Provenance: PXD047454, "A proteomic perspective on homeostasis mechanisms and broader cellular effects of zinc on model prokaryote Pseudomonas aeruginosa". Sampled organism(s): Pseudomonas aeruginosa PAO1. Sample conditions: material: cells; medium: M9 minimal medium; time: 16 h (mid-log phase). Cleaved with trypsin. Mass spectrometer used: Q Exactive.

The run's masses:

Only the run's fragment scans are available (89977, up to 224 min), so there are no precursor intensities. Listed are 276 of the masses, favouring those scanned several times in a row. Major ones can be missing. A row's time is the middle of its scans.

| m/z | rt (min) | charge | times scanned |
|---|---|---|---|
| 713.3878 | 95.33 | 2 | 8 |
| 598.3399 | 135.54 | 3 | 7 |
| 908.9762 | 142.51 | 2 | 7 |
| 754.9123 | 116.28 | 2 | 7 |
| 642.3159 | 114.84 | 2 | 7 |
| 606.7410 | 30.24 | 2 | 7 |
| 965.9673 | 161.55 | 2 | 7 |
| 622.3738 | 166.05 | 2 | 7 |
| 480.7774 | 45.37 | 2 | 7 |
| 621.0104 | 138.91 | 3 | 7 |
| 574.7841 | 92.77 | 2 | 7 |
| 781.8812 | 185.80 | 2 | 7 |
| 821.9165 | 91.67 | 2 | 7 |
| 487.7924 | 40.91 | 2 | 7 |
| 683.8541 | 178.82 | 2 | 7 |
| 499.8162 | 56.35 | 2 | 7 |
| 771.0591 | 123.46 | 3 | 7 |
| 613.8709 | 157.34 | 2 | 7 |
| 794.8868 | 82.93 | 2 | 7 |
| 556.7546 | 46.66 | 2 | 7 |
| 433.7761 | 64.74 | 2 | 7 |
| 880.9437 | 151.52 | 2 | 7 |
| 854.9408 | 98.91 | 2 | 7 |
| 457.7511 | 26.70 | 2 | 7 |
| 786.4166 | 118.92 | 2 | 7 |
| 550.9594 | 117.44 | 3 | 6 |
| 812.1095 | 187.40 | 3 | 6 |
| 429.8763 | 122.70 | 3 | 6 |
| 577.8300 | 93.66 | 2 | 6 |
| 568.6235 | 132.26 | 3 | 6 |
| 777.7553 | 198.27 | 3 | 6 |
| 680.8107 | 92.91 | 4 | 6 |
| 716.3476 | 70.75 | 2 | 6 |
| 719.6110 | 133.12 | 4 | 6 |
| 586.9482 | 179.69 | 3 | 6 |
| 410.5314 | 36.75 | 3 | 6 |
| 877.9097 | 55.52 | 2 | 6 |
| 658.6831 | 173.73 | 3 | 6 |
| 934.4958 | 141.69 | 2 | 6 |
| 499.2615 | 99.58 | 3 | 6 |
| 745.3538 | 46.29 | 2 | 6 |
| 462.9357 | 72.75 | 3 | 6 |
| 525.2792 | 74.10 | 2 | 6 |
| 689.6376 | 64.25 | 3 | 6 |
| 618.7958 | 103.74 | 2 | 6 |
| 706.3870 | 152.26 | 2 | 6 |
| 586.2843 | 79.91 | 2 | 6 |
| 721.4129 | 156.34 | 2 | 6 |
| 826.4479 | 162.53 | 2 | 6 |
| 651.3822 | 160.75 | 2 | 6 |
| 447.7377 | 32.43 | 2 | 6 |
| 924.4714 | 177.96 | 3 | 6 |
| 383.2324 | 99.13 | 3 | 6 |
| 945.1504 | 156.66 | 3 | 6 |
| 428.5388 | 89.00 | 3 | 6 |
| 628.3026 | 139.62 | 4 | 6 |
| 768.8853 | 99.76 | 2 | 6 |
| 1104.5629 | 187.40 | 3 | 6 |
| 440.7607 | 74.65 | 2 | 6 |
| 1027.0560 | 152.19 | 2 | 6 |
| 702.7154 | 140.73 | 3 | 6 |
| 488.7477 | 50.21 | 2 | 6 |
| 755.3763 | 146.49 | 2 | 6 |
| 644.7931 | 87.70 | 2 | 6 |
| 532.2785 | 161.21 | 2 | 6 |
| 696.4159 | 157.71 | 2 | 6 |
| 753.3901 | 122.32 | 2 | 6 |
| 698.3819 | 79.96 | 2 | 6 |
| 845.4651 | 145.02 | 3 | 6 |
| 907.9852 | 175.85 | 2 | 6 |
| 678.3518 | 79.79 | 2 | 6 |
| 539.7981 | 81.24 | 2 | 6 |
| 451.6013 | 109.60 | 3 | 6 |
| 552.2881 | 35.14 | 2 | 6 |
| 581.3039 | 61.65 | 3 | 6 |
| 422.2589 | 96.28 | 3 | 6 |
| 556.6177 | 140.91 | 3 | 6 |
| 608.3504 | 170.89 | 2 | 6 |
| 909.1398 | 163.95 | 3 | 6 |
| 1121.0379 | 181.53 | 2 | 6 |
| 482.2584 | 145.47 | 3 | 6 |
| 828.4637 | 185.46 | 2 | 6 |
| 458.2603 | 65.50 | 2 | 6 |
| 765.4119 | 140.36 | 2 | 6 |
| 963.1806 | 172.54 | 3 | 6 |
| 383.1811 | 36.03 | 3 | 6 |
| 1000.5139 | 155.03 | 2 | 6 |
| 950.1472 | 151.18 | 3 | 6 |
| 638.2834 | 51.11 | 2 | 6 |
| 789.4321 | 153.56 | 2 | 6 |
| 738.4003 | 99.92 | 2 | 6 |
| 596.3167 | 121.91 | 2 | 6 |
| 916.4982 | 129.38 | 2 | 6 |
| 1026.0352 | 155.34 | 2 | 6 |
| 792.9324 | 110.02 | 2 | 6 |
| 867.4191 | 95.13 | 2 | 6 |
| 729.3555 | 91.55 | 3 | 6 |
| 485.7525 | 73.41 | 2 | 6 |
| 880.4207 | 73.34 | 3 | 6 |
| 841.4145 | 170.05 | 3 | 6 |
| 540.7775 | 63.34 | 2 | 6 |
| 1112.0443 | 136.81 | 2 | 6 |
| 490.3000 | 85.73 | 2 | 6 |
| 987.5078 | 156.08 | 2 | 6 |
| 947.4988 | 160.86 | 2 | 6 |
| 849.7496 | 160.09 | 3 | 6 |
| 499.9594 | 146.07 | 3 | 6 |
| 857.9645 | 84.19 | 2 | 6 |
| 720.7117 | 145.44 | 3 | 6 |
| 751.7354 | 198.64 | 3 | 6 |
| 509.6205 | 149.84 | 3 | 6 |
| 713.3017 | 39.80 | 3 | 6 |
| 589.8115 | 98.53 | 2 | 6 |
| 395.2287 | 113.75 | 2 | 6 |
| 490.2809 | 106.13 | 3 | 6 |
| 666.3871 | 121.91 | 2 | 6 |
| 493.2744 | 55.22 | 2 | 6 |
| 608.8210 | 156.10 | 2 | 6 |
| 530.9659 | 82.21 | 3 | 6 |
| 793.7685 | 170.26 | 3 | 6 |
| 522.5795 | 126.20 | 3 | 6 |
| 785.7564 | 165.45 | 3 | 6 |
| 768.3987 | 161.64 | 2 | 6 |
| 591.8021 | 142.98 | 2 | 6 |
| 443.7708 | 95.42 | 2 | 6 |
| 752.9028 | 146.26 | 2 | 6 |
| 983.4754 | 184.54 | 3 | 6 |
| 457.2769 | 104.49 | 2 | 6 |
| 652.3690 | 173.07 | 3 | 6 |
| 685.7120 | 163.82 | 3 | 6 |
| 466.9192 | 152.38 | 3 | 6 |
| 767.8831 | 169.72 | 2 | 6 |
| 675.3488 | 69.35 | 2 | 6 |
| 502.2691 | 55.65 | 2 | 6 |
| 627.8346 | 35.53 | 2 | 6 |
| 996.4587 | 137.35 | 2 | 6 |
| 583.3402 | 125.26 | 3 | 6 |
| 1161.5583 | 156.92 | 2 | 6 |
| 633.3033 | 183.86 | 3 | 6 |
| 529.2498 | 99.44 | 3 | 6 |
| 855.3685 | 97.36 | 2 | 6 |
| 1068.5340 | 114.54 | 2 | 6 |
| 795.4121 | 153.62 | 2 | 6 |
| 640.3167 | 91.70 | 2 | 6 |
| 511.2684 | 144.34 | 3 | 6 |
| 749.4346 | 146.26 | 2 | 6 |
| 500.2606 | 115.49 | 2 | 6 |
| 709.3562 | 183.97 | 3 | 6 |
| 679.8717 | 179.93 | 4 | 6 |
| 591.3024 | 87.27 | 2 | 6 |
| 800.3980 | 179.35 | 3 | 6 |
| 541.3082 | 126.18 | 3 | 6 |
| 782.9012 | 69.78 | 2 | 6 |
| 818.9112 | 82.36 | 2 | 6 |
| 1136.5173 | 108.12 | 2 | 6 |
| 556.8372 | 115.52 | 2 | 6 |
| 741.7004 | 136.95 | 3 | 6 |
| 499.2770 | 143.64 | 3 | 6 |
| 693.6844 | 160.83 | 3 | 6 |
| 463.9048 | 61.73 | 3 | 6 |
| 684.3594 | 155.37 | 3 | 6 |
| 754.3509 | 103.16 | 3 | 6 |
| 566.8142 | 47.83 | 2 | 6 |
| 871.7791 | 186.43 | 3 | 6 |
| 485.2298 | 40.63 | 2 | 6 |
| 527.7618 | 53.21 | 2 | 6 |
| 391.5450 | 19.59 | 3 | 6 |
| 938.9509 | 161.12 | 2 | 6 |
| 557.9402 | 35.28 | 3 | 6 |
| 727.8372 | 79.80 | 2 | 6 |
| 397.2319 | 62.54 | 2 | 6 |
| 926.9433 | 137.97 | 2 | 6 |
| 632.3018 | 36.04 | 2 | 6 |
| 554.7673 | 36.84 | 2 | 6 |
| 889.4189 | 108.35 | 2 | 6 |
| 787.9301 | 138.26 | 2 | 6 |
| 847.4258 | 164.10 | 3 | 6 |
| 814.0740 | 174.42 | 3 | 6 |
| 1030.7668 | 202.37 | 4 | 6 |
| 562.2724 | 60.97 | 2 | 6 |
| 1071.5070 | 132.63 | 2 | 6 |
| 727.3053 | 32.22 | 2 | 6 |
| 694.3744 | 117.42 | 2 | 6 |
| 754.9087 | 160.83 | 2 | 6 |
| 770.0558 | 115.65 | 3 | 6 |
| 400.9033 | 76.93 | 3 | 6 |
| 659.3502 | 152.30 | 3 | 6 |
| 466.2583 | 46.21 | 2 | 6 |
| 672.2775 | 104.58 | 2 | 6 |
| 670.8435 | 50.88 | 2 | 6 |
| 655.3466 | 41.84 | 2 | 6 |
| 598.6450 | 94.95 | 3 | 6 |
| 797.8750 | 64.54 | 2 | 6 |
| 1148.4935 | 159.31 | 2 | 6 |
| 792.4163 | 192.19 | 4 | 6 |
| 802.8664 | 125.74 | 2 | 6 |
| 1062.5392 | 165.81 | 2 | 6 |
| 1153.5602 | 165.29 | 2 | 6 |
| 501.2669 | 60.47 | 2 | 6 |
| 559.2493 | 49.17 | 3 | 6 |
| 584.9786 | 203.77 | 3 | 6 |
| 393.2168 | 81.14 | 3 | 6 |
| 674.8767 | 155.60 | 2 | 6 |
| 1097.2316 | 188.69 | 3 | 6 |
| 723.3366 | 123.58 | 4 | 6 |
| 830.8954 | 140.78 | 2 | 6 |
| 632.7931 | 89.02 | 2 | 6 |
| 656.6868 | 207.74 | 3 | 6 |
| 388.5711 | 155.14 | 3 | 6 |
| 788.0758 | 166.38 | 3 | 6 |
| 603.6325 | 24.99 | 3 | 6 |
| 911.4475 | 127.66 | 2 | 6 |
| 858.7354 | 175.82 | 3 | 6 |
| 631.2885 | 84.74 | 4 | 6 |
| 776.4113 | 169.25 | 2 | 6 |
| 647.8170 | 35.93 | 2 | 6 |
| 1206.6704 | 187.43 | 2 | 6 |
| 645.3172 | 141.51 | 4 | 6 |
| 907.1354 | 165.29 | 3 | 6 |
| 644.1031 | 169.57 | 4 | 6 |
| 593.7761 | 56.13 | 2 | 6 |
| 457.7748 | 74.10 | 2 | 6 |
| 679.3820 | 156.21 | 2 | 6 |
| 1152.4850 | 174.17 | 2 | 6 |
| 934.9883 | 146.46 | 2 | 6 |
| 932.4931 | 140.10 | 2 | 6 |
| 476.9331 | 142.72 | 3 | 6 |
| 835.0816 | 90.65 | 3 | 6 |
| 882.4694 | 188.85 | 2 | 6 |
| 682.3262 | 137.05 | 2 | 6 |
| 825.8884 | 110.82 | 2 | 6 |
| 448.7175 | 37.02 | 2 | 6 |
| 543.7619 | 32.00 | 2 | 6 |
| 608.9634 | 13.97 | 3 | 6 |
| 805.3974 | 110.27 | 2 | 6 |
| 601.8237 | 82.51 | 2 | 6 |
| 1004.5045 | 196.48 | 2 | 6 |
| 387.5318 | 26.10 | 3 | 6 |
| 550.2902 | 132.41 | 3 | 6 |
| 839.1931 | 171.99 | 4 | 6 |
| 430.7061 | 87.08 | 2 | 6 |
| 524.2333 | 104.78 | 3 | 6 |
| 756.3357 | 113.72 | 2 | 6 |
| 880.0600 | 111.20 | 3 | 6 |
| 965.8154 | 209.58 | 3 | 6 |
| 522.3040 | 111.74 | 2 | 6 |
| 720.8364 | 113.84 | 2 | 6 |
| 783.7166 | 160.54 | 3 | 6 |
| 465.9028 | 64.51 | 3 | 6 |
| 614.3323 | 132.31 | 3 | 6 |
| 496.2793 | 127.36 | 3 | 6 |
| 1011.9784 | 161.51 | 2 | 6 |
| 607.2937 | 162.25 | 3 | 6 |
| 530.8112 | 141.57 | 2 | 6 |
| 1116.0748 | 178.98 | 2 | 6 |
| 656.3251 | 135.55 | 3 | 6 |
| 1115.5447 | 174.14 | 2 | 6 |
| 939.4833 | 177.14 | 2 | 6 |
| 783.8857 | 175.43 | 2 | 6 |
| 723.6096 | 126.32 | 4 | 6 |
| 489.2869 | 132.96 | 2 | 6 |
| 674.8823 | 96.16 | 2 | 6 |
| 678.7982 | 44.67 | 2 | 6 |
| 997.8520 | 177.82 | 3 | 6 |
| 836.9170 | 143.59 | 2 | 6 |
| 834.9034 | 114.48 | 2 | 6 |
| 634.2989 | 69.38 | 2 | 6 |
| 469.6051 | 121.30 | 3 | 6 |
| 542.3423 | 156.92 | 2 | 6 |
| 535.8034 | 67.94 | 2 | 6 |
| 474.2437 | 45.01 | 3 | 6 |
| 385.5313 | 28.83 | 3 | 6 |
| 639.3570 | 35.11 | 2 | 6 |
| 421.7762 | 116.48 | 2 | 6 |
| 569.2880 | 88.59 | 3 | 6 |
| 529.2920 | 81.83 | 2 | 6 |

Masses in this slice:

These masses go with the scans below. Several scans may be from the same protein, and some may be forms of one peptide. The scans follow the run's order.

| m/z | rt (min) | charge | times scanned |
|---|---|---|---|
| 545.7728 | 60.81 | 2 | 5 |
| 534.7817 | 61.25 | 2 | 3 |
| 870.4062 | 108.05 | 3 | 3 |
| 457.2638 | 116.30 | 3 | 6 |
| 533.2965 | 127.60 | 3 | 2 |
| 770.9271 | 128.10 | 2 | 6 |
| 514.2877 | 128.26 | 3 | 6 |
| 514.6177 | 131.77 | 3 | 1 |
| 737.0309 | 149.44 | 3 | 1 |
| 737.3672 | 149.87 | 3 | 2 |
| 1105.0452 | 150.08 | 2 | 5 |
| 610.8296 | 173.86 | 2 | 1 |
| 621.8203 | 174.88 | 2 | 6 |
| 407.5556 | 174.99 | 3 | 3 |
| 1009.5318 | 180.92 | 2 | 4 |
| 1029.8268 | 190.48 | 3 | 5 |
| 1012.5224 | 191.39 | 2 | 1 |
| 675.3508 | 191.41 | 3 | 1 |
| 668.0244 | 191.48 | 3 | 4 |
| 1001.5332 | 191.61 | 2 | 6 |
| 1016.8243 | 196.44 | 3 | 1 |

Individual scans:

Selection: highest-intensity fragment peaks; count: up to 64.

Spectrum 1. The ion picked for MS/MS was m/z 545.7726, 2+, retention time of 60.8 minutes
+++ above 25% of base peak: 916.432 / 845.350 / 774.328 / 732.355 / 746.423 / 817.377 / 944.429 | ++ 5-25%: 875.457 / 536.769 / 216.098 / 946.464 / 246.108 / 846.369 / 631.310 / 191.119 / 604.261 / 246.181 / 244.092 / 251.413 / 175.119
Best candidate: SGTLTYEAVK, carrying a sodium ion in place of a proton (+21.982 Da) at an undetermined site (90%)
Protein: Succinate--CoA ligase [ADP-forming] subunit alpha (sucD, Q51567)
Fragment matches: 774.328 [b7]; 732.355 [y6]; 944.429 [b9]; 536.769 [p-H2O^2]; 246.108 [b3]; 631.310 [y5]; 246.181 [y2]

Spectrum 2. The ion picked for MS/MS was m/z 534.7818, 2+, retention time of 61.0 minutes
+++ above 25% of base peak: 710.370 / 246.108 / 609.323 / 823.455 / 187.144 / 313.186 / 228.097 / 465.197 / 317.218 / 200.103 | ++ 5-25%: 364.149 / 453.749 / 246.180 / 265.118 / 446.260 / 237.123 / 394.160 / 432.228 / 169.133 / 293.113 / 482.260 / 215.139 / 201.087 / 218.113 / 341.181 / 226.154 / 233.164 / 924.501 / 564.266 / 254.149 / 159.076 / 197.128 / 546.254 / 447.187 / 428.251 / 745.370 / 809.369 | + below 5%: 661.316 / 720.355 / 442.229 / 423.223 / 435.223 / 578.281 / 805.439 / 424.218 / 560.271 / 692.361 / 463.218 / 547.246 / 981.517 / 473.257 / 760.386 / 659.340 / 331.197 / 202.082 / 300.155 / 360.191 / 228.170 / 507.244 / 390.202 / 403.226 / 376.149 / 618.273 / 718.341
Relative to scan 1, the neutral mass is about 21.98 Da lighter. Shared peaks include that scan's b3 and y2. Moved by the same mass: scan 1's y5 to 609.323, y6 to 710.370.
Best candidate: SGTLTYEAVK (99%)
Protein: Succinate--CoA ligase [ADP-forming] subunit alpha (sucD, Q51567)
Fragment matches: 710.370 [y6]; 246.108 [b3]; 609.323 [y5]; 823.455 [y7]; 187.144 [internal-TL-CO]; 228.097 [b3-H2O]; 465.197 [internal-TYEA]; 317.218 [y3]; 364.149 [internal-YEA]; 453.749 [y8-H2O^2]; 246.180 [y2]; 265.118 [internal-TY]; 446.260 [y4]; 237.123 [internal-TY-CO]; 394.160 [internal-TYE]; 293.113 [internal-YE]; 482.260 [y9-H2O^2]; 215.139 [internal-TL]; 201.087 [internal-EA]; 218.113 [a3]; 341.181 [b4-H2O]; 924.501 [y8]; 159.076 [internal-GT]; 197.128 [internal-TL-H2O]; 428.251 [y4-H2O]; 442.229 [b5-H2O]; 805.439 [y7-H2O]; 692.361 [y6-H2O]; 463.218 [internal-YEAV]; 981.517 [y9]; 300.155 [internal-EAV]; 228.170 [y2-H2O]; 507.244 [internal-LTYE]; 403.226 [y7-H2O^2]; 376.149 [internal-TYE-H2O]

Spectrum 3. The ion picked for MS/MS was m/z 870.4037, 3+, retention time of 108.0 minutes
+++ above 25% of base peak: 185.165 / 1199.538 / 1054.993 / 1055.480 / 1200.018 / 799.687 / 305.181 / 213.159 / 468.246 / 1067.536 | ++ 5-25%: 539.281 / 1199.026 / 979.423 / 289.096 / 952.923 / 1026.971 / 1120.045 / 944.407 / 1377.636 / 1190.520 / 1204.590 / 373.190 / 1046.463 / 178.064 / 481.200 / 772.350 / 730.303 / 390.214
Best candidate: no confident match

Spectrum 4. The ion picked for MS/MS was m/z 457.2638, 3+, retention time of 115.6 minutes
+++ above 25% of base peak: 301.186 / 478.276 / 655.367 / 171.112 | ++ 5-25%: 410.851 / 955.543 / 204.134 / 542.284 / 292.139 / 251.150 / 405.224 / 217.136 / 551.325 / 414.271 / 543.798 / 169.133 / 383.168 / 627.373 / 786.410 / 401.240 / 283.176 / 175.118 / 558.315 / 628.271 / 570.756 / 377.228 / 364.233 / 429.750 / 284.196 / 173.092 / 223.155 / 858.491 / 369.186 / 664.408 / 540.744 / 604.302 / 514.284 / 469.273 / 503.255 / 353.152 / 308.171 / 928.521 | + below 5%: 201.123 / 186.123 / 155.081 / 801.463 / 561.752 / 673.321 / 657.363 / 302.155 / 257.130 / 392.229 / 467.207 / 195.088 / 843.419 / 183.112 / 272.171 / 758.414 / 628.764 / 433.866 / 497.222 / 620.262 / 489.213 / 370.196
Best candidate: IGIMPGHIHLPGK (99%)
Protein: Succinate--CoA ligase [ADP-forming] subunit alpha (sucD, Q51567)
Fragment matches: 301.186 [y3]; 478.276 [y9^2]; 655.367 [internal-PGHIHL]; 171.112 [b2]; 955.543 [y9]; 204.134 [y2]; 542.284 [internal-PGHIH]; 292.139 [internal-PGH]; 251.150 [internal-HI]; 405.224 [internal-PGHI]; 551.325 [y5]; 414.271 [y4]; 543.798 [y10^2]; 401.240 [y7^2]; 283.176 [y3-H2O]; 364.233 [internal-IHL]; 429.750 [y8^2]; 284.196 [b3]; 223.155 [internal-HI-CO]; 858.491 [y8]; 664.408 [y6]; 308.171 [internal-GHI]; 186.123 [y2-H2O]; 155.081 [internal-PG]; 801.463 [y7]; 195.088 [internal-GH]

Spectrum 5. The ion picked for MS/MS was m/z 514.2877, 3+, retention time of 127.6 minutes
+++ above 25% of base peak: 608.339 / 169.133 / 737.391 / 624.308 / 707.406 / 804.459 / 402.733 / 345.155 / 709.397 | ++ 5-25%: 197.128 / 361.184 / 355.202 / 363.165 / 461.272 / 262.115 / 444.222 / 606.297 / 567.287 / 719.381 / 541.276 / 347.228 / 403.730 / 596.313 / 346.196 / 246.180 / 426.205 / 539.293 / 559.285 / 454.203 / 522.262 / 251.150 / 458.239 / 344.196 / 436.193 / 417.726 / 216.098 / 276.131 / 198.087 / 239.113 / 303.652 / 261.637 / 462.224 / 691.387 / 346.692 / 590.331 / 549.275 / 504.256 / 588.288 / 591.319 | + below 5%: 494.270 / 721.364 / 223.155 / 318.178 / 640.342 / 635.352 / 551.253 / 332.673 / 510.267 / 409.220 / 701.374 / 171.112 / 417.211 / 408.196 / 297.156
Best candidate: GGTTHLGLPVFNTVK (99%)
Protein: Succinate--CoA ligase [ADP-forming] subunit alpha (sucD, Q51567)
Fragment matches: 608.339 [y5]; 169.133 [internal-PV-CO]; 737.391 [b8]; 624.308 [b7]; 707.406 [y6]; 804.459 [y7]; 402.733 [y7^2]; 345.155 [internal-FNT-H2O]; 709.397 [a8]; 197.128 [internal-PV]; 361.184 [internal-VFN]; 363.165 [internal-FNT]; 461.272 [y4]; 262.115 [internal-FN]; 606.297 [b7-H2O]; 567.287 [b6]; 719.381 [b8-H2O]; 347.228 [y3]; 596.313 [a7]; 246.180 [y2]; 426.205 [a5]; 539.293 [a6]; 559.285 [internal-PVFNT]; 454.203 [b5]; 251.150 [internal-HL]; 458.239 [internal-PVFN]; 344.196 [internal-PVF]; 436.193 [b5-H2O]; 417.726 [b9^2]; 216.098 [b3]; 198.087 [b3-H2O]; 239.113 [internal-TH]; 303.652 [b7-H2O^2]; 590.331 [y5-H2O]; 549.275 [b6-H2O]; 223.155 [internal-HL-CO]; 409.220 [internal-THLG]; 171.112 [internal-LG]

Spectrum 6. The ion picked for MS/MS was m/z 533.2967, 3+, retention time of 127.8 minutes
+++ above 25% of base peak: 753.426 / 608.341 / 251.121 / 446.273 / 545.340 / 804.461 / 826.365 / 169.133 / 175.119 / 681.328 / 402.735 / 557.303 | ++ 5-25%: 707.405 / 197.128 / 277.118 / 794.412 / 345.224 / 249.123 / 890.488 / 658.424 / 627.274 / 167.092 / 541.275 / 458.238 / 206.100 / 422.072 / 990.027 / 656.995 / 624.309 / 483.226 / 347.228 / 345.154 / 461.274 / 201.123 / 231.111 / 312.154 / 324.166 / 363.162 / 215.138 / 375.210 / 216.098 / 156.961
Against scan 5, the neutral mass is about 57.03 Da heavier. The peaks in common include scan 5's b3, y3, y4, y5, y6, y7 and y7^2. Shifted by that mass: scan 5's b6 to 624.309, b7 to 681.328, b8 to 794.412.
Best candidate: GGTTH(cam)LGLPVFNTVK (65%); alternatively something else (35%)
Protein: Succinate--CoA ligase [ADP-forming] subunit alpha (sucD, Q51567), if the peptide is right
Fragment matches: 608.341 [y5]; 804.461 [y7]; 681.328 [b7]; 402.735 [y7^2]; 707.405 [y6]; 794.412 [b8]; 458.238 [internal-PVFN]; 624.309 [b6]; 347.228 [y3]; 461.274 [y4]; 216.098 [b3]

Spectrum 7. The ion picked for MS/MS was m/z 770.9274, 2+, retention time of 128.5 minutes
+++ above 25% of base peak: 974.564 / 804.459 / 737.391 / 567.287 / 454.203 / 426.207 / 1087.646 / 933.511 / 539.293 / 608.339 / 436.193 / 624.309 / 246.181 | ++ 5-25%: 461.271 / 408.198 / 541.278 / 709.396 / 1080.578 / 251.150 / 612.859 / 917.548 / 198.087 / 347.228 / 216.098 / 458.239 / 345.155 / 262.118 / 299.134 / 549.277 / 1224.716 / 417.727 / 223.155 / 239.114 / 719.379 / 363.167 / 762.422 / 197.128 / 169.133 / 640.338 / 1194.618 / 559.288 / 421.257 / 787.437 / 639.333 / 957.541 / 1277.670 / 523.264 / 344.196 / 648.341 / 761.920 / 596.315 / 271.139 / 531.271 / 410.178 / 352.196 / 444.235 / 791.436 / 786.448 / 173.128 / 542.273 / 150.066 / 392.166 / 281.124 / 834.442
The same neutral mass as scan 5, in a different charge state. Recurring here: that scan's b7, b8, b9^2, y2, y3, y4, y5 and y7.
Best candidate: GGTTHLGLPVFNTVK (99%)
Protein: Succinate--CoA ligase [ADP-forming] subunit alpha (sucD, Q51567)
Fragment matches: 974.564 [y9]; 804.459 [y7]; 737.391 [b8]; 567.287 [b6]; 454.203 [b5]; 426.207 [a5]; 1087.646 [y10]; 933.511 [b10]; 539.293 [a6]; 608.339 [y5]; 436.193 [b5-H2O]; 624.309 [b7]; 246.181 [y2]; 461.271 [y4]; 709.396 [a8]; 1080.578 [b11]; 251.150 [internal-HL]; 612.859 [y11^2]; 917.548 [y8]; 198.087 [b3-H2O]; 347.228 [y3]; 216.098 [b3]; 458.239 [internal-PVFN]; 345.155 [internal-FNT-H2O]; 262.118 [internal-FN]; 299.134 [b4-H2O]; 549.277 [b6-H2O]; 1224.716 [y11]; 417.727 [b9^2]; 223.155 [internal-HL-CO]; 239.114 [internal-TH]; 719.379 [b8-H2O]; 363.167 [internal-FNT]; 762.422 [p-H2O^2+i]; 197.128 [internal-PV]; 169.133 [internal-PV-CO]; 1194.618 [b12]; 559.288 [internal-PVFNT]; 421.257 [internal-HLGL]; 787.437 [y7-NH3]; 639.333 [b13-H2O^2]; 957.541 [y9-NH3]; 1277.670 [b13-H2O]; 344.196 [internal-PVF]; 648.341 [b13^2]; 761.920 [p-H2O^2]; 596.315 [a7]; 352.196 [internal-THL]; 786.448 [y7-H2O]; 834.442 [b9]

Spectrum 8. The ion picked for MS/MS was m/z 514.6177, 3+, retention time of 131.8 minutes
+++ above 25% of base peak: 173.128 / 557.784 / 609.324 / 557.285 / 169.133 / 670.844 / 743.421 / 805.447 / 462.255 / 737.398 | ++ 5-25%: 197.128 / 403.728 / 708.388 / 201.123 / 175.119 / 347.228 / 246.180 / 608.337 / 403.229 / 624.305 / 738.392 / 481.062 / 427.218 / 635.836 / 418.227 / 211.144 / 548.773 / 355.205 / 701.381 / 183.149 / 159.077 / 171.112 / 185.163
Relative to scan 5, this peptide measures about 0.99 Da heavier. Shared peaks include that scan's b7, b8, y2 and y3. Moved by the same mass, divided by the ion's charge: that scan's y4 to 462.255, y5 to 609.324, y6 to 708.388, y7 to 805.447, y7^2 to 403.229.
Best candidate: GGTTHLGLPVFN(deam)TVK (99%)
Protein: Succinate--CoA ligase [ADP-forming] subunit alpha (sucD, Q51567)
Fragment matches: 609.324 [y5]; 805.447 [y7]; 462.255 [y4]; 737.398 [b8]; 708.388 [y6]; 347.228 [y3]; 246.180 [y2]; 403.229 [y7^2]; 624.305 [b7]

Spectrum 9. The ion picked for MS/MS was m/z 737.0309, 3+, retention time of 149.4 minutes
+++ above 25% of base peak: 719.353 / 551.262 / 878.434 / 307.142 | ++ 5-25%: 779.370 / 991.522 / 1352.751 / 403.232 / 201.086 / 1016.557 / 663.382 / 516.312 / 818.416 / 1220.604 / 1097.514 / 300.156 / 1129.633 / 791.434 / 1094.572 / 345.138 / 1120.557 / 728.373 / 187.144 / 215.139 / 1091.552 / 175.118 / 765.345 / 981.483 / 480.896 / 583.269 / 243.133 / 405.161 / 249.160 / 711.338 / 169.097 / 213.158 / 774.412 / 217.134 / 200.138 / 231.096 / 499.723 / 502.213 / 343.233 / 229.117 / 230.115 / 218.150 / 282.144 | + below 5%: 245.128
Best candidate: EAVEATGAEASVIYVPAPFC(cam)K (90%)
Protein: Succinate--CoA ligase [ADP-forming] subunit alpha (sucD, Q51567)
Fragment matches: 719.353 [y6]; 551.262 [y4]; 307.142 [y2]; 201.086 [b2]; 818.416 [y7]; 1097.514 [b12-H2O]; 300.156 [b3]; 1094.572 [y9]; 981.483 [y8]; 583.269 [b6-H2O]; 405.161 [internal-PFC(cam)]; 169.097 [internal-PA]; 213.158 [internal-VI]; 217.134 [internal-PF-CO]; 229.117 [internal-VE]; 230.115 [internal-ATG]; 282.144 [b3-H2O]; 245.128 [internal-PF]
Likely also present: LGEHNIDVLEGNEQFINAAK (3+), giving 218.150 [y2]; 516.312 [y5]; 663.382 [y6]; 779.370 [b7]; 791.434 [y7]; 878.434 [b8]; 991.522 [b9]; 1120.557 [b10]

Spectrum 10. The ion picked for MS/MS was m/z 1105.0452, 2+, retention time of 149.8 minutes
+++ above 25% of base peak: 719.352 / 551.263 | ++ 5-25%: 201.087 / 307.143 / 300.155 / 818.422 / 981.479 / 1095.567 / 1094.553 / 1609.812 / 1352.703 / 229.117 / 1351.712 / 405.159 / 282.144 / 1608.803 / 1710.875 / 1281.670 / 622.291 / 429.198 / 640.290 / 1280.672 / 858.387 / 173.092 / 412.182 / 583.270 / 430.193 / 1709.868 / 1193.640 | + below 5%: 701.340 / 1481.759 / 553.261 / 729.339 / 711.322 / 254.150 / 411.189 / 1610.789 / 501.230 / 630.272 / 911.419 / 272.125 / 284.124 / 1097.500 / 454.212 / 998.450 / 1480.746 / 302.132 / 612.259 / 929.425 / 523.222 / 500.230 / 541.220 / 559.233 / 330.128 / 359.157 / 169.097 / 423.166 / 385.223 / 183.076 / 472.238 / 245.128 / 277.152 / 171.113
Same neutral mass as scan 9, at another charge and at about the same time. The peaks in common include that scan's b2, b3, y2, y4, y6, y7, y8 and y9.
Best candidate: EAVEATGAEASVIYVPAPFC(cam)K (99%)
Protein: Succinate--CoA ligase [ADP-forming] subunit alpha (sucD, Q51567)
Fragment matches: 719.352 [y6]; 551.263 [y4]; 201.087 [b2]; 307.143 [y2]; 300.155 [b3]; 818.422 [y7]; 981.479 [y8]; 1094.553 [y9]; 1609.812 [y15+i]; 229.117 [internal-VE]; 1351.712 [y12]; 405.159 [internal-PFC(cam)]; 282.144 [b3-H2O]; 1608.803 [y15]; 1710.875 [y16+i]; 1281.670 [y11+i]; 622.291 [y5]; 429.198 [b4]; 640.290 [b7-H2O]; 1280.672 [y11]; 858.387 [b9]; 173.092 [a2]; 583.270 [b6-H2O]; 1709.868 [y16]; 1193.640 [y10]; 1481.759 [y13+i]; 729.339 [b8]; 711.322 [b8-H2O]; 411.189 [b4-H2O]; 911.419 [b10-H2O]; 272.125 [internal-AEA]; 284.124 [internal-EAT-H2O]; 1097.500 [b12-H2O]; 454.212 [y3]; 998.450 [b11-H2O]; 1480.746 [y13]; 302.132 [internal-EAT]; 929.425 [b10]; 500.230 [b5]; 359.157 [internal-EATG]; 169.097 [internal-PA]; 183.076 [b2-H2O]; 472.238 [a5]; 245.128 [internal-PF]; 277.152 [internal-IY]; 171.113 [internal-AV]

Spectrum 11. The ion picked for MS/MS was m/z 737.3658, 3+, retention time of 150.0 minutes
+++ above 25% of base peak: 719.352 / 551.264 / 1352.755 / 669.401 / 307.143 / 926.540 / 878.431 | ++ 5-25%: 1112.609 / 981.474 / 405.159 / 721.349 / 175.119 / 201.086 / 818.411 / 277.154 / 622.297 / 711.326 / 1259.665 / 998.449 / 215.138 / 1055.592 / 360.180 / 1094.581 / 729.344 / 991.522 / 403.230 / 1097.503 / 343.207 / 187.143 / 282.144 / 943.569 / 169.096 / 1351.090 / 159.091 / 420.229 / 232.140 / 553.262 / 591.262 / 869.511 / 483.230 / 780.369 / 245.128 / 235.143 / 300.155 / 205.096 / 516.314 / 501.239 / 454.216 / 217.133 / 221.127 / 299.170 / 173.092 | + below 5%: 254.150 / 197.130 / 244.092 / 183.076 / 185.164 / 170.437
Best candidate: EAVEATGAEASVIYVPAPFC(cam)K picked at isotope +1 (99%)
Protein: Succinate--CoA ligase [ADP-forming] subunit alpha (sucD, Q51567)
Fragment matches: 719.352 [y6]; 551.264 [y4]; 307.143 [y2]; 981.474 [y8]; 405.159 [internal-PFC(cam)]; 201.086 [b2]; 818.411 [y7]; 277.154 [internal-IY]; 622.297 [y5]; 711.326 [b8-H2O]; 998.449 [b11-H2O]; 360.180 [y6^2]; 1094.581 [y9]; 729.344 [b8]; 1097.503 [b12-H2O]; 282.144 [b3-H2O]; 169.096 [internal-PA]; 245.128 [internal-PF]; 300.155 [b3]; 454.216 [y3]; 217.133 [internal-PF-CO]; 173.092 [a2]; 197.130 [internal-VP]; 183.076 [b2-H2O]

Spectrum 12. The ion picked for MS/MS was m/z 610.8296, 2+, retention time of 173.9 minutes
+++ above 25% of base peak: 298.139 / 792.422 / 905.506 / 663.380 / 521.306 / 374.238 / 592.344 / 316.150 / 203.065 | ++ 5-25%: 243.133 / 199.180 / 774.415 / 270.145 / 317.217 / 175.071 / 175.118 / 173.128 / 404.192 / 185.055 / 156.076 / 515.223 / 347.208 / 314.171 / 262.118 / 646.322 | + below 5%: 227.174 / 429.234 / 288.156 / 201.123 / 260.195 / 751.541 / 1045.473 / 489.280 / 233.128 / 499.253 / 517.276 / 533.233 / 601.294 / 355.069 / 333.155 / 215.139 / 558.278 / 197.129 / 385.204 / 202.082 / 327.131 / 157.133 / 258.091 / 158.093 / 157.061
Best candidate: DSILEAAFGGIK (99%)
Protein: Succinate--CoA ligase [ADP-forming] subunit alpha (sucD, Q51567)
Fragment matches: 298.139 [b3-H2O]; 792.422 [y8]; 905.506 [y9]; 663.380 [y7]; 521.306 [y5]; 374.238 [y4]; 592.344 [y6]; 316.150 [b3]; 203.065 [b2]; 243.133 [internal-LE]; 199.180 [internal-IL-CO]; 774.415 [y8-H2O]; 317.217 [y3]; 175.071 [a2]; 173.128 [internal-SI-CO]; 185.055 [b2-H2O]; 314.171 [internal-LEA]; 262.118 [internal-FGG]; 227.174 [internal-IL]; 429.234 [b4]; 288.156 [a3]; 201.123 [internal-SI]; 260.195 [y2]; 333.155 [internal-AFGG]; 215.139 [internal-LE-CO]; 558.278 [b5]; 385.204 [internal-LEAA]

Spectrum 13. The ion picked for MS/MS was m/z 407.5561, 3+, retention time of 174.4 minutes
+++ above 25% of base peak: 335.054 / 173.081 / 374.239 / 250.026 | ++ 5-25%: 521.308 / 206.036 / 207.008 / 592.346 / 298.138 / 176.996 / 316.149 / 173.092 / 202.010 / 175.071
The same neutral mass as scan 12, in a different charge state. Recurring here: scan 12's b3, y4, y5 and y6.
Best candidate: DSILEAAFGGIK (90%)
Protein: Succinate--CoA ligase [ADP-forming] subunit alpha (sucD, Q51567)
Fragment matches: 374.239 [y4]; 521.308 [y5]; 592.346 [y6]; 298.138 [b3-H2O]; 316.149 [b3]; 175.071 [a2]

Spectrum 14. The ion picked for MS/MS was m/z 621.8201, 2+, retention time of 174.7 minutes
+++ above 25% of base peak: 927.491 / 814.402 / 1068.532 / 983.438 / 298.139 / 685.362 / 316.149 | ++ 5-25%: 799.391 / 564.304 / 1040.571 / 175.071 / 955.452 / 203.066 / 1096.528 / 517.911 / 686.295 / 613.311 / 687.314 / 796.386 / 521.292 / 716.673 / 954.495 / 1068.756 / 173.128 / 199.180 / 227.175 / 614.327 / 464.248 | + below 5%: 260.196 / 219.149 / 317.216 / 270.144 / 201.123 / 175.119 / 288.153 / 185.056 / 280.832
Best candidate: unidentified

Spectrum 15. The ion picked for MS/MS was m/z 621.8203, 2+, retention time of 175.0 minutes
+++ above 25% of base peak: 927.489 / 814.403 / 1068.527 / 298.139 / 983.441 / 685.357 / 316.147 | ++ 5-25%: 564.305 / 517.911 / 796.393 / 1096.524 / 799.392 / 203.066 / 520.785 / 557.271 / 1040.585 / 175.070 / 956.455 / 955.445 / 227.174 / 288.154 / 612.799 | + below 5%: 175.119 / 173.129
Relative to scan 12, the neutral mass is about 21.98 Da heavier. The peaks in common include scan 12's b2 and b3. Moved by the same mass: scan 12's y8 to 814.403, y9 to 927.489.
Best candidate: DSILEAAFGGIK + a sodium ion in place of a proton (+21.982 Da) (site open) (90%)
Protein: Succinate--CoA ligase [ADP-forming] subunit alpha (sucD, Q51567)
Fragment matches: 927.489 [y9]; 814.403 [y8]; 1068.527 [a11]; 298.139 [b3-H2O]; 983.441 [b10]; 316.147 [b3]; 564.305 [y11^2]; 796.393 [y8-H2O]; 1096.524 [b11]; 203.066 [b2]; 520.785 [y10^2]; 175.070 [a2]; 956.455 [a10+i]; 955.445 [a10]; 227.174 [internal-IL]; 288.154 [a3]

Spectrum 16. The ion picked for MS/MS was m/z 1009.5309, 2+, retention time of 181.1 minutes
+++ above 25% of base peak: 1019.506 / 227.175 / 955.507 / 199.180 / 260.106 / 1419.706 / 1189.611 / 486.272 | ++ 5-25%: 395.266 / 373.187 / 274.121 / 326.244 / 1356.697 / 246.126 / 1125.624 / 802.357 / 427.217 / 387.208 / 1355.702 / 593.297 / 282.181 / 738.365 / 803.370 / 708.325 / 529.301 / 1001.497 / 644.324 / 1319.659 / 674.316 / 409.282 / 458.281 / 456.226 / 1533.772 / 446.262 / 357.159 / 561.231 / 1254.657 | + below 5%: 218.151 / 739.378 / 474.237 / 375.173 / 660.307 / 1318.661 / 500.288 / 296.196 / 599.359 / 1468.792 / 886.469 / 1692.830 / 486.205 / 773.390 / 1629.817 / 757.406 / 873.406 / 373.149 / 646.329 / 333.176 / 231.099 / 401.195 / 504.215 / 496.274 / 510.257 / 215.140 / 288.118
Best candidate: LIVC(cam)ITEGIPTLDM(ox)LDAK (99%)
Protein: Succinate--CoA ligase [ADP-forming] subunit alpha (sucD, Q51567)
Fragment matches: 1019.506 [y9]; 227.175 [b2]; 955.507 [y9-CH4SO]; 199.180 [a2]; 260.106 [internal-VC(cam)]; 1419.706 [y13]; 1189.611 [y11]; 486.272 [b4]; 274.121 [internal-C(cam)I]; 326.244 [b3]; 1356.697 [y13-CH4SO+i]; 246.126 [internal-C(cam)I-CO]; 427.217 [internal-PTLD]; 1355.702 [y13-CH4SO]; 593.297 [y5]; 708.325 [y6]; 529.301 [y5-CH4SO]; 1001.497 [y9-H2O]; 644.324 [y6-CH4SO]; 458.281 [a4]; 446.262 [y4]; 1254.657 [y12-CH4SO]; 218.151 [y2]; 474.237 [internal-VC(cam)IT]; 1318.661 [y12]; 599.359 [b5]; 1468.792 [y14-CH4SO]; 886.469 [b8]; 1692.830 [y15]; 757.406 [y7-CH4SO]; 333.176 [y3]; 231.099 [internal-TE]; 504.215 [internal-C(cam)ITE]; 510.257 [y9^2]; 215.140 [internal-IT]; 288.118 [internal-TEG]

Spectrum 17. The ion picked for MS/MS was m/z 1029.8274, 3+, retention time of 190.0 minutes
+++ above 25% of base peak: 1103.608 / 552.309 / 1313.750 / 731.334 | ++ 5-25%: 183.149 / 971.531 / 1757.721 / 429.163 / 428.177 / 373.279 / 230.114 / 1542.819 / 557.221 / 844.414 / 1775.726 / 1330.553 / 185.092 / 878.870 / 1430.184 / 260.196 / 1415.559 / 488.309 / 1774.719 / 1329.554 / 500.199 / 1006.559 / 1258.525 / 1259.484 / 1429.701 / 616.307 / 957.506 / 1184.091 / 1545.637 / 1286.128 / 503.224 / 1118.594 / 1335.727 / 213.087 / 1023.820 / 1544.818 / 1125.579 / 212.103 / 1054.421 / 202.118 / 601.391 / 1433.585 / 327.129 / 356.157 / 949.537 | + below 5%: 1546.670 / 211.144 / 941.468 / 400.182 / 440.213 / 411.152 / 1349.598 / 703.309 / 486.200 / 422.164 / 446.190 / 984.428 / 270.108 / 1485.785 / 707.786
Best candidate: not identified

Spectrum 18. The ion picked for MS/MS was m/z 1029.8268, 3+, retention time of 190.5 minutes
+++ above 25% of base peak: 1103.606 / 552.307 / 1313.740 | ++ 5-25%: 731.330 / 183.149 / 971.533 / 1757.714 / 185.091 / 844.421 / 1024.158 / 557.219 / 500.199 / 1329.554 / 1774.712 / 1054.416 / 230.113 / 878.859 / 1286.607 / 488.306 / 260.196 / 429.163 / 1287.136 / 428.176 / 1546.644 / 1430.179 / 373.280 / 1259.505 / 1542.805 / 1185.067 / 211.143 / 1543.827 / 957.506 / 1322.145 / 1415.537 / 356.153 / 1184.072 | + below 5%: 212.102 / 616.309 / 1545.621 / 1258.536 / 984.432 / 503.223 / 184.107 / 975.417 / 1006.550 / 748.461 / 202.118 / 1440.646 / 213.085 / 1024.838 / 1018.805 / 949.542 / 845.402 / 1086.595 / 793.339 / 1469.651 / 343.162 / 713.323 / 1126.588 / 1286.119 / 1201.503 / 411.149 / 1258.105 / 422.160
Best candidate: QTTDAGFGQSTC(cam)VGIGGDPIPGSNFIDILK and a sodium ion in place of a proton (+21.982 Da), position not fixed by the fragments (40%); alternatively something else (60%)
Protein: Succinate--CoA ligase [ADP-forming] subunit alpha (sucD, Q51567), if the peptide is right
Fragment matches: 1103.606 [y10]; 552.307 [y10^2]; 1313.740 [y12]; 183.149 [internal-PI-CO]; 1757.714 [b18-NH3]; 1024.158 [p-NH3^3]; 557.219 [b6-NH3]; 500.199 [b5-NH3]; 1774.712 [b18]; 230.113 [b2]; 488.306 [y4]; 260.196 [y2]; 429.163 [b4-NH3]; 428.176 [b4-H2O]; 373.280 [y3]; 211.143 [internal-PI]; 356.153 [internal-PGSN]; 1184.072 [y23^2]; 212.102 [b2-H2O]; 616.309 [internal-PGSNFI]; 503.223 [internal-PGSNF]; 975.417 [b10-H2O]; 1006.550 [y9]; 748.461 [y6]; 202.118 [a2]; 213.085 [b2-NH3]; 949.542 [y8]; 1286.119 [y25^2]

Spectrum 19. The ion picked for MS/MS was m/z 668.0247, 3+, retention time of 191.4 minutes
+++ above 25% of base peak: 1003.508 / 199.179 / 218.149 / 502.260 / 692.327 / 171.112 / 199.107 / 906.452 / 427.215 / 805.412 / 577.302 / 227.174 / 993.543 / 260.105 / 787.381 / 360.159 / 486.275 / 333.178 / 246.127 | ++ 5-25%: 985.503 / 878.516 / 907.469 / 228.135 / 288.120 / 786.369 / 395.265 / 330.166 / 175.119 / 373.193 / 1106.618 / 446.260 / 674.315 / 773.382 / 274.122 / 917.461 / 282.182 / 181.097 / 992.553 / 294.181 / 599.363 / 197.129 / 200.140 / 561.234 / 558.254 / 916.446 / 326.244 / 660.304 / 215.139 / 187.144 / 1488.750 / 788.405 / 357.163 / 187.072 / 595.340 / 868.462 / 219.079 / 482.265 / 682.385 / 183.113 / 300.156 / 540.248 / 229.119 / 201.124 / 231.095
Compared with scan 16, this peptide measures about 15.99 Da lighter. Shared peaks include that scan's b2, b3, b4, b5, y2, y3 and y4. Shifted by that mass, divided by the ion's charge: that scan's y5 to 577.302, y6 to 692.327, y9 to 1003.508, y9^2 to 502.260.
Best candidate: LIVC(cam)ITEGIPTLDMLDAK (99%)
Protein: Succinate--CoA ligase [ADP-forming] subunit alpha (sucD, Q51567)
Fragment matches: 1003.508 [y9]; 199.179 [a2]; 218.149 [y2]; 502.260 [y9^2]; 692.327 [y6]; 171.112 [internal-GI]; 199.107 [internal-PT]; 906.452 [y8]; 805.412 [y7]; 577.302 [y5]; 227.174 [b2]; 260.105 [internal-VC(cam)]; 360.159 [internal-LDM]; 486.275 [b4]; 333.178 [y3]; 246.127 [internal-C(cam)I-CO]; 985.503 [y9-H2O]; 288.120 [internal-TEG]; 330.166 [internal-TLD]; 373.193 [internal-IVC(cam)]; 446.260 [y4]; 674.315 [y6-H2O]; 274.122 [internal-C(cam)I]; 181.097 [internal-PT-H2O]; 599.363 [b5]; 197.129 [internal-IT-H2O]; 200.140 [y2-H2O]; 326.244 [b3]; 215.139 [internal-IT]; 187.144 [internal-IT-CO]; 187.072 [internal-EG]; 868.462 [b8-H2O]; 682.385 [b6-H2O]; 300.156 [internal-EGI]; 229.119 [internal-LD]; 201.124 [y2-NH3]; 231.095 [internal-TE]

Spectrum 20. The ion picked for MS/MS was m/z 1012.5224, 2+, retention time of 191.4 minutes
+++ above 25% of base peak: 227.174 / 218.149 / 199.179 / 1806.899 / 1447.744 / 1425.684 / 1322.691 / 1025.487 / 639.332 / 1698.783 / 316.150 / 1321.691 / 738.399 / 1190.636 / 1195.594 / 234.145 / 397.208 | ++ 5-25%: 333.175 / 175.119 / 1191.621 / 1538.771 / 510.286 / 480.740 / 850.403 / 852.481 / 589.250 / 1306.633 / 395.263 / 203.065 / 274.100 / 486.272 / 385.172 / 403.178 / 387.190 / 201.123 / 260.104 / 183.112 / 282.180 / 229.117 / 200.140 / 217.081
Against scan 19, the neutral mass is about 21.98 Da heavier. Recurring here: scan 19's b2, b4, y2 and y3. Moved by the same mass: scan 19's y9 to 1025.487.
Best candidate: LIVC(cam)ITEGIPTLDMLDAK + a sodium ion in place of a proton (+21.982 Da) (site open) (90%)
Protein: Succinate--CoA ligase [ADP-forming] subunit alpha (sucD, Q51567)
Fragment matches: 227.174 [b2]; 218.149 [y2]; 199.179 [a2]; 1806.899 [b16]; 1447.744 [b13]; 1425.684 [y13]; 1025.487 [y9]; 1698.783 [y15]; 316.150 [y3-NH3]; 1195.594 [y11]; 397.208 [internal-EGIP]; 333.175 [y3]; 1538.771 [y14]; 1306.633 [y12-H2O]; 486.272 [b4]; 201.123 [y2-NH3]; 260.104 [internal-VC(cam)]; 229.117 [internal-LD]; 200.140 [y2-H2O]

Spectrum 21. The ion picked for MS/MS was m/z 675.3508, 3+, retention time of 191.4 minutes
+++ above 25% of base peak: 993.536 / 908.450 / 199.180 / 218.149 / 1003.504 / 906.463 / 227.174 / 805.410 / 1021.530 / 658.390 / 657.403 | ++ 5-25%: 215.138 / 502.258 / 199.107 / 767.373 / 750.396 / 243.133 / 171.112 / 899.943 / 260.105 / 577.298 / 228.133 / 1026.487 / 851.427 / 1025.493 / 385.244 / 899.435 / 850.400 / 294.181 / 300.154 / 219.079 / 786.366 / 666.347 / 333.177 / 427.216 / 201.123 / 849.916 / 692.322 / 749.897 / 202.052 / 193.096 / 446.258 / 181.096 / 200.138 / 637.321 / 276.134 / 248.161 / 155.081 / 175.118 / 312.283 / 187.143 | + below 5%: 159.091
The same neutral mass as scan 20, at another charge and at about the same time. A modification may sit on another residue here, which would move the fragments between the two sites. Shared peaks include that scan's b2, y2 and y3.
Best candidate: LIVC(cam)ITEGIPTLDMLDAK and a sodium ion in place of a proton (+21.982 Da), position not fixed by the fragments (90%)
Protein: Succinate--CoA ligase [ADP-forming] subunit alpha (sucD, Q51567)
Fragment matches: 993.536 [a9]; 908.450 [b8]; 199.180 [a2]; 218.149 [y2]; 1003.504 [y9]; 906.463 [y8]; 227.174 [b2]; 805.410 [y7]; 1021.530 [b9]; 215.138 [internal-IT]; 502.258 [y9^2]; 199.107 [internal-PT]; 171.112 [internal-GI]; 899.943 [y16^2+i]; 260.105 [internal-VC(cam)]; 577.298 [y5]; 851.427 [b7]; 899.435 [y16^2]; 300.154 [internal-LDA]; 333.177 [y3]; 427.216 [internal-PTLD]; 201.123 [y2-NH3]; 692.322 [y6]; 446.258 [y4]; 181.096 [internal-PT-H2O]; 200.138 [y2-H2O]; 187.143 [internal-IT-CO]

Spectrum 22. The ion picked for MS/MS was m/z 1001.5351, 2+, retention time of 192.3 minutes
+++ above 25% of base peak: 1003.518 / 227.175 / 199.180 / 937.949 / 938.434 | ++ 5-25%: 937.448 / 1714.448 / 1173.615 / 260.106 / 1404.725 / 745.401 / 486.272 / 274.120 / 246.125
The same neutral mass as scan 19, at another charge. The peaks in common include that scan's b2, b4 and y9.
Best candidate: LIVC(cam)ITEGIPTLDMLDAK (60%); alternatively something else (40%)
Protein: Succinate--CoA ligase [ADP-forming] subunit alpha (sucD, Q51567), if the peptide is right
Fragment matches: 1003.518 [y9]; 227.175 [b2]; 199.180 [a2]; 1173.615 [y11]; 260.106 [internal-VC(cam)]; 486.272 [b4]; 274.120 [internal-C(cam)I]; 246.125 [internal-C(cam)I-CO]

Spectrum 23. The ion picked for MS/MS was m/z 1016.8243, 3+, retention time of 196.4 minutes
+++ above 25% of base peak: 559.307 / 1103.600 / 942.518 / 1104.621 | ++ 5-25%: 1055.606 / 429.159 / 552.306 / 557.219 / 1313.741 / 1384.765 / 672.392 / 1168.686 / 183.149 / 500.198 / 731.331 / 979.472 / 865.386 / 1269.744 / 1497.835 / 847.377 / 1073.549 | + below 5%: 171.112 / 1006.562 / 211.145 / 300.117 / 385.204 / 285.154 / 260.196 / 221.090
Best candidate: (pyro)-QTTDAGFGQSTC(cam)VGIGGDPIPGSNFIDILK (60%); alternatively something else (40%)
Protein: Succinate--CoA ligase [ADP-forming] subunit alpha (sucD, Q51567), if the peptide is right
Fragment matches: 1103.600 [y10]; 429.159 [b4]; 552.306 [y10^2]; 557.219 [b6]; 1313.741 [y12]; 500.198 [b5]; 1006.562 [y9]; 285.154 [internal-GIGG]; 260.196 [y2]
Likely also present: LGYDSLDTLIGNVIPDSIK (2+), giving 171.112 [b2]; 559.307 [y5]; 672.392 [y6]; 865.386 [b8]; 942.518 [y9]; 1055.606 [y10]; 1168.686 [y11]; 1269.744 [y12]; 1384.765 [y13]

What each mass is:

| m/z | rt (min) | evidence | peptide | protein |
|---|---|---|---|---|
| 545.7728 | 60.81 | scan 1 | SGTLTYEAVK plus a sodium ion in place of a proton (+21.982 Da), site not determined | sucD |
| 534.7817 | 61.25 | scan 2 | SGTLTYEAVK | sucD |
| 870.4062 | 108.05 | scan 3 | unknown | - |
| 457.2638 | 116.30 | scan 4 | IGIMPGHIHLPGK | sucD |
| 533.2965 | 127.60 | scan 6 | GGTTH(cam)LGLPVFNTVK (uncertain) | sucD, if the peptide is right |
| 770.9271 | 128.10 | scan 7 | GGTTHLGLPVFNTVK | sucD |
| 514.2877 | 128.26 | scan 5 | GGTTHLGLPVFNTVK | sucD |
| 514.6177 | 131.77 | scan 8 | GGTTHLGLPVFN(deam)TVK | sucD |
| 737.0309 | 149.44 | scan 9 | EAVEATGAEASVIYVPAPFC(cam)K | sucD |
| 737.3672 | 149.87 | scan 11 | EAVEATGAEASVIYVPAPFC(cam)K picked at isotope +1 | sucD |
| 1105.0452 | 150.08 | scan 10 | EAVEATGAEASVIYVPAPFC(cam)K | sucD |
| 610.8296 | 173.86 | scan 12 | DSILEAAFGGIK | sucD |
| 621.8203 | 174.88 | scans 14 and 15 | DSILEAAFGGIK plus a sodium ion in place of a proton (+21.982 Da), site not determined | sucD |
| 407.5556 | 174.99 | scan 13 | DSILEAAFGGIK | sucD |
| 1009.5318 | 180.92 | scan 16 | LIVC(cam)ITEGIPTLDM(ox)LDAK | sucD |
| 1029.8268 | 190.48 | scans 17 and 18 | QTTDAGFGQSTC(cam)VGIGGDPIPGSNFIDILK and a sodium ion in place of a proton (+21.982 Da), position not fixed by the fragments (only a guess) | sucD, if the peptide is right |
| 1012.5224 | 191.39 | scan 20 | LIVC(cam)ITEGIPTLDMLDAK and a sodium ion in place of a proton (+21.982 Da), position not fixed by the fragments | sucD |
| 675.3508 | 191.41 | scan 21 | LIVC(cam)ITEGIPTLDMLDAK with a sodium ion in place of a proton (+21.982 Da) (unlocalised) | sucD |
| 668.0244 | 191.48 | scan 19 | LIVC(cam)ITEGIPTLDMLDAK | sucD |
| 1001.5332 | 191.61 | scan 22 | LIVC(cam)ITEGIPTLDMLDAK (uncertain) | sucD, if the peptide is right |
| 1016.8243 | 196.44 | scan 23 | (pyro)-QTTDAGFGQSTC(cam)VGIGGDPIPGSNFIDILK (uncertain) | sucD, if the peptide is right |

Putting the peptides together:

- Scans 1, 2, 4, 5, 7, 8, 9, 10, 11, 12, 13, 15, 16, 19, 20 and 21: 6 peptides of Succinate--CoA ligase [ADP-forming] subunit alpha (sucD, Q51567). These scans cover residues 44-109, 135-147 and 154-163 of its 295 residues. Scans 6, 18, 22 and 23 may belong here too.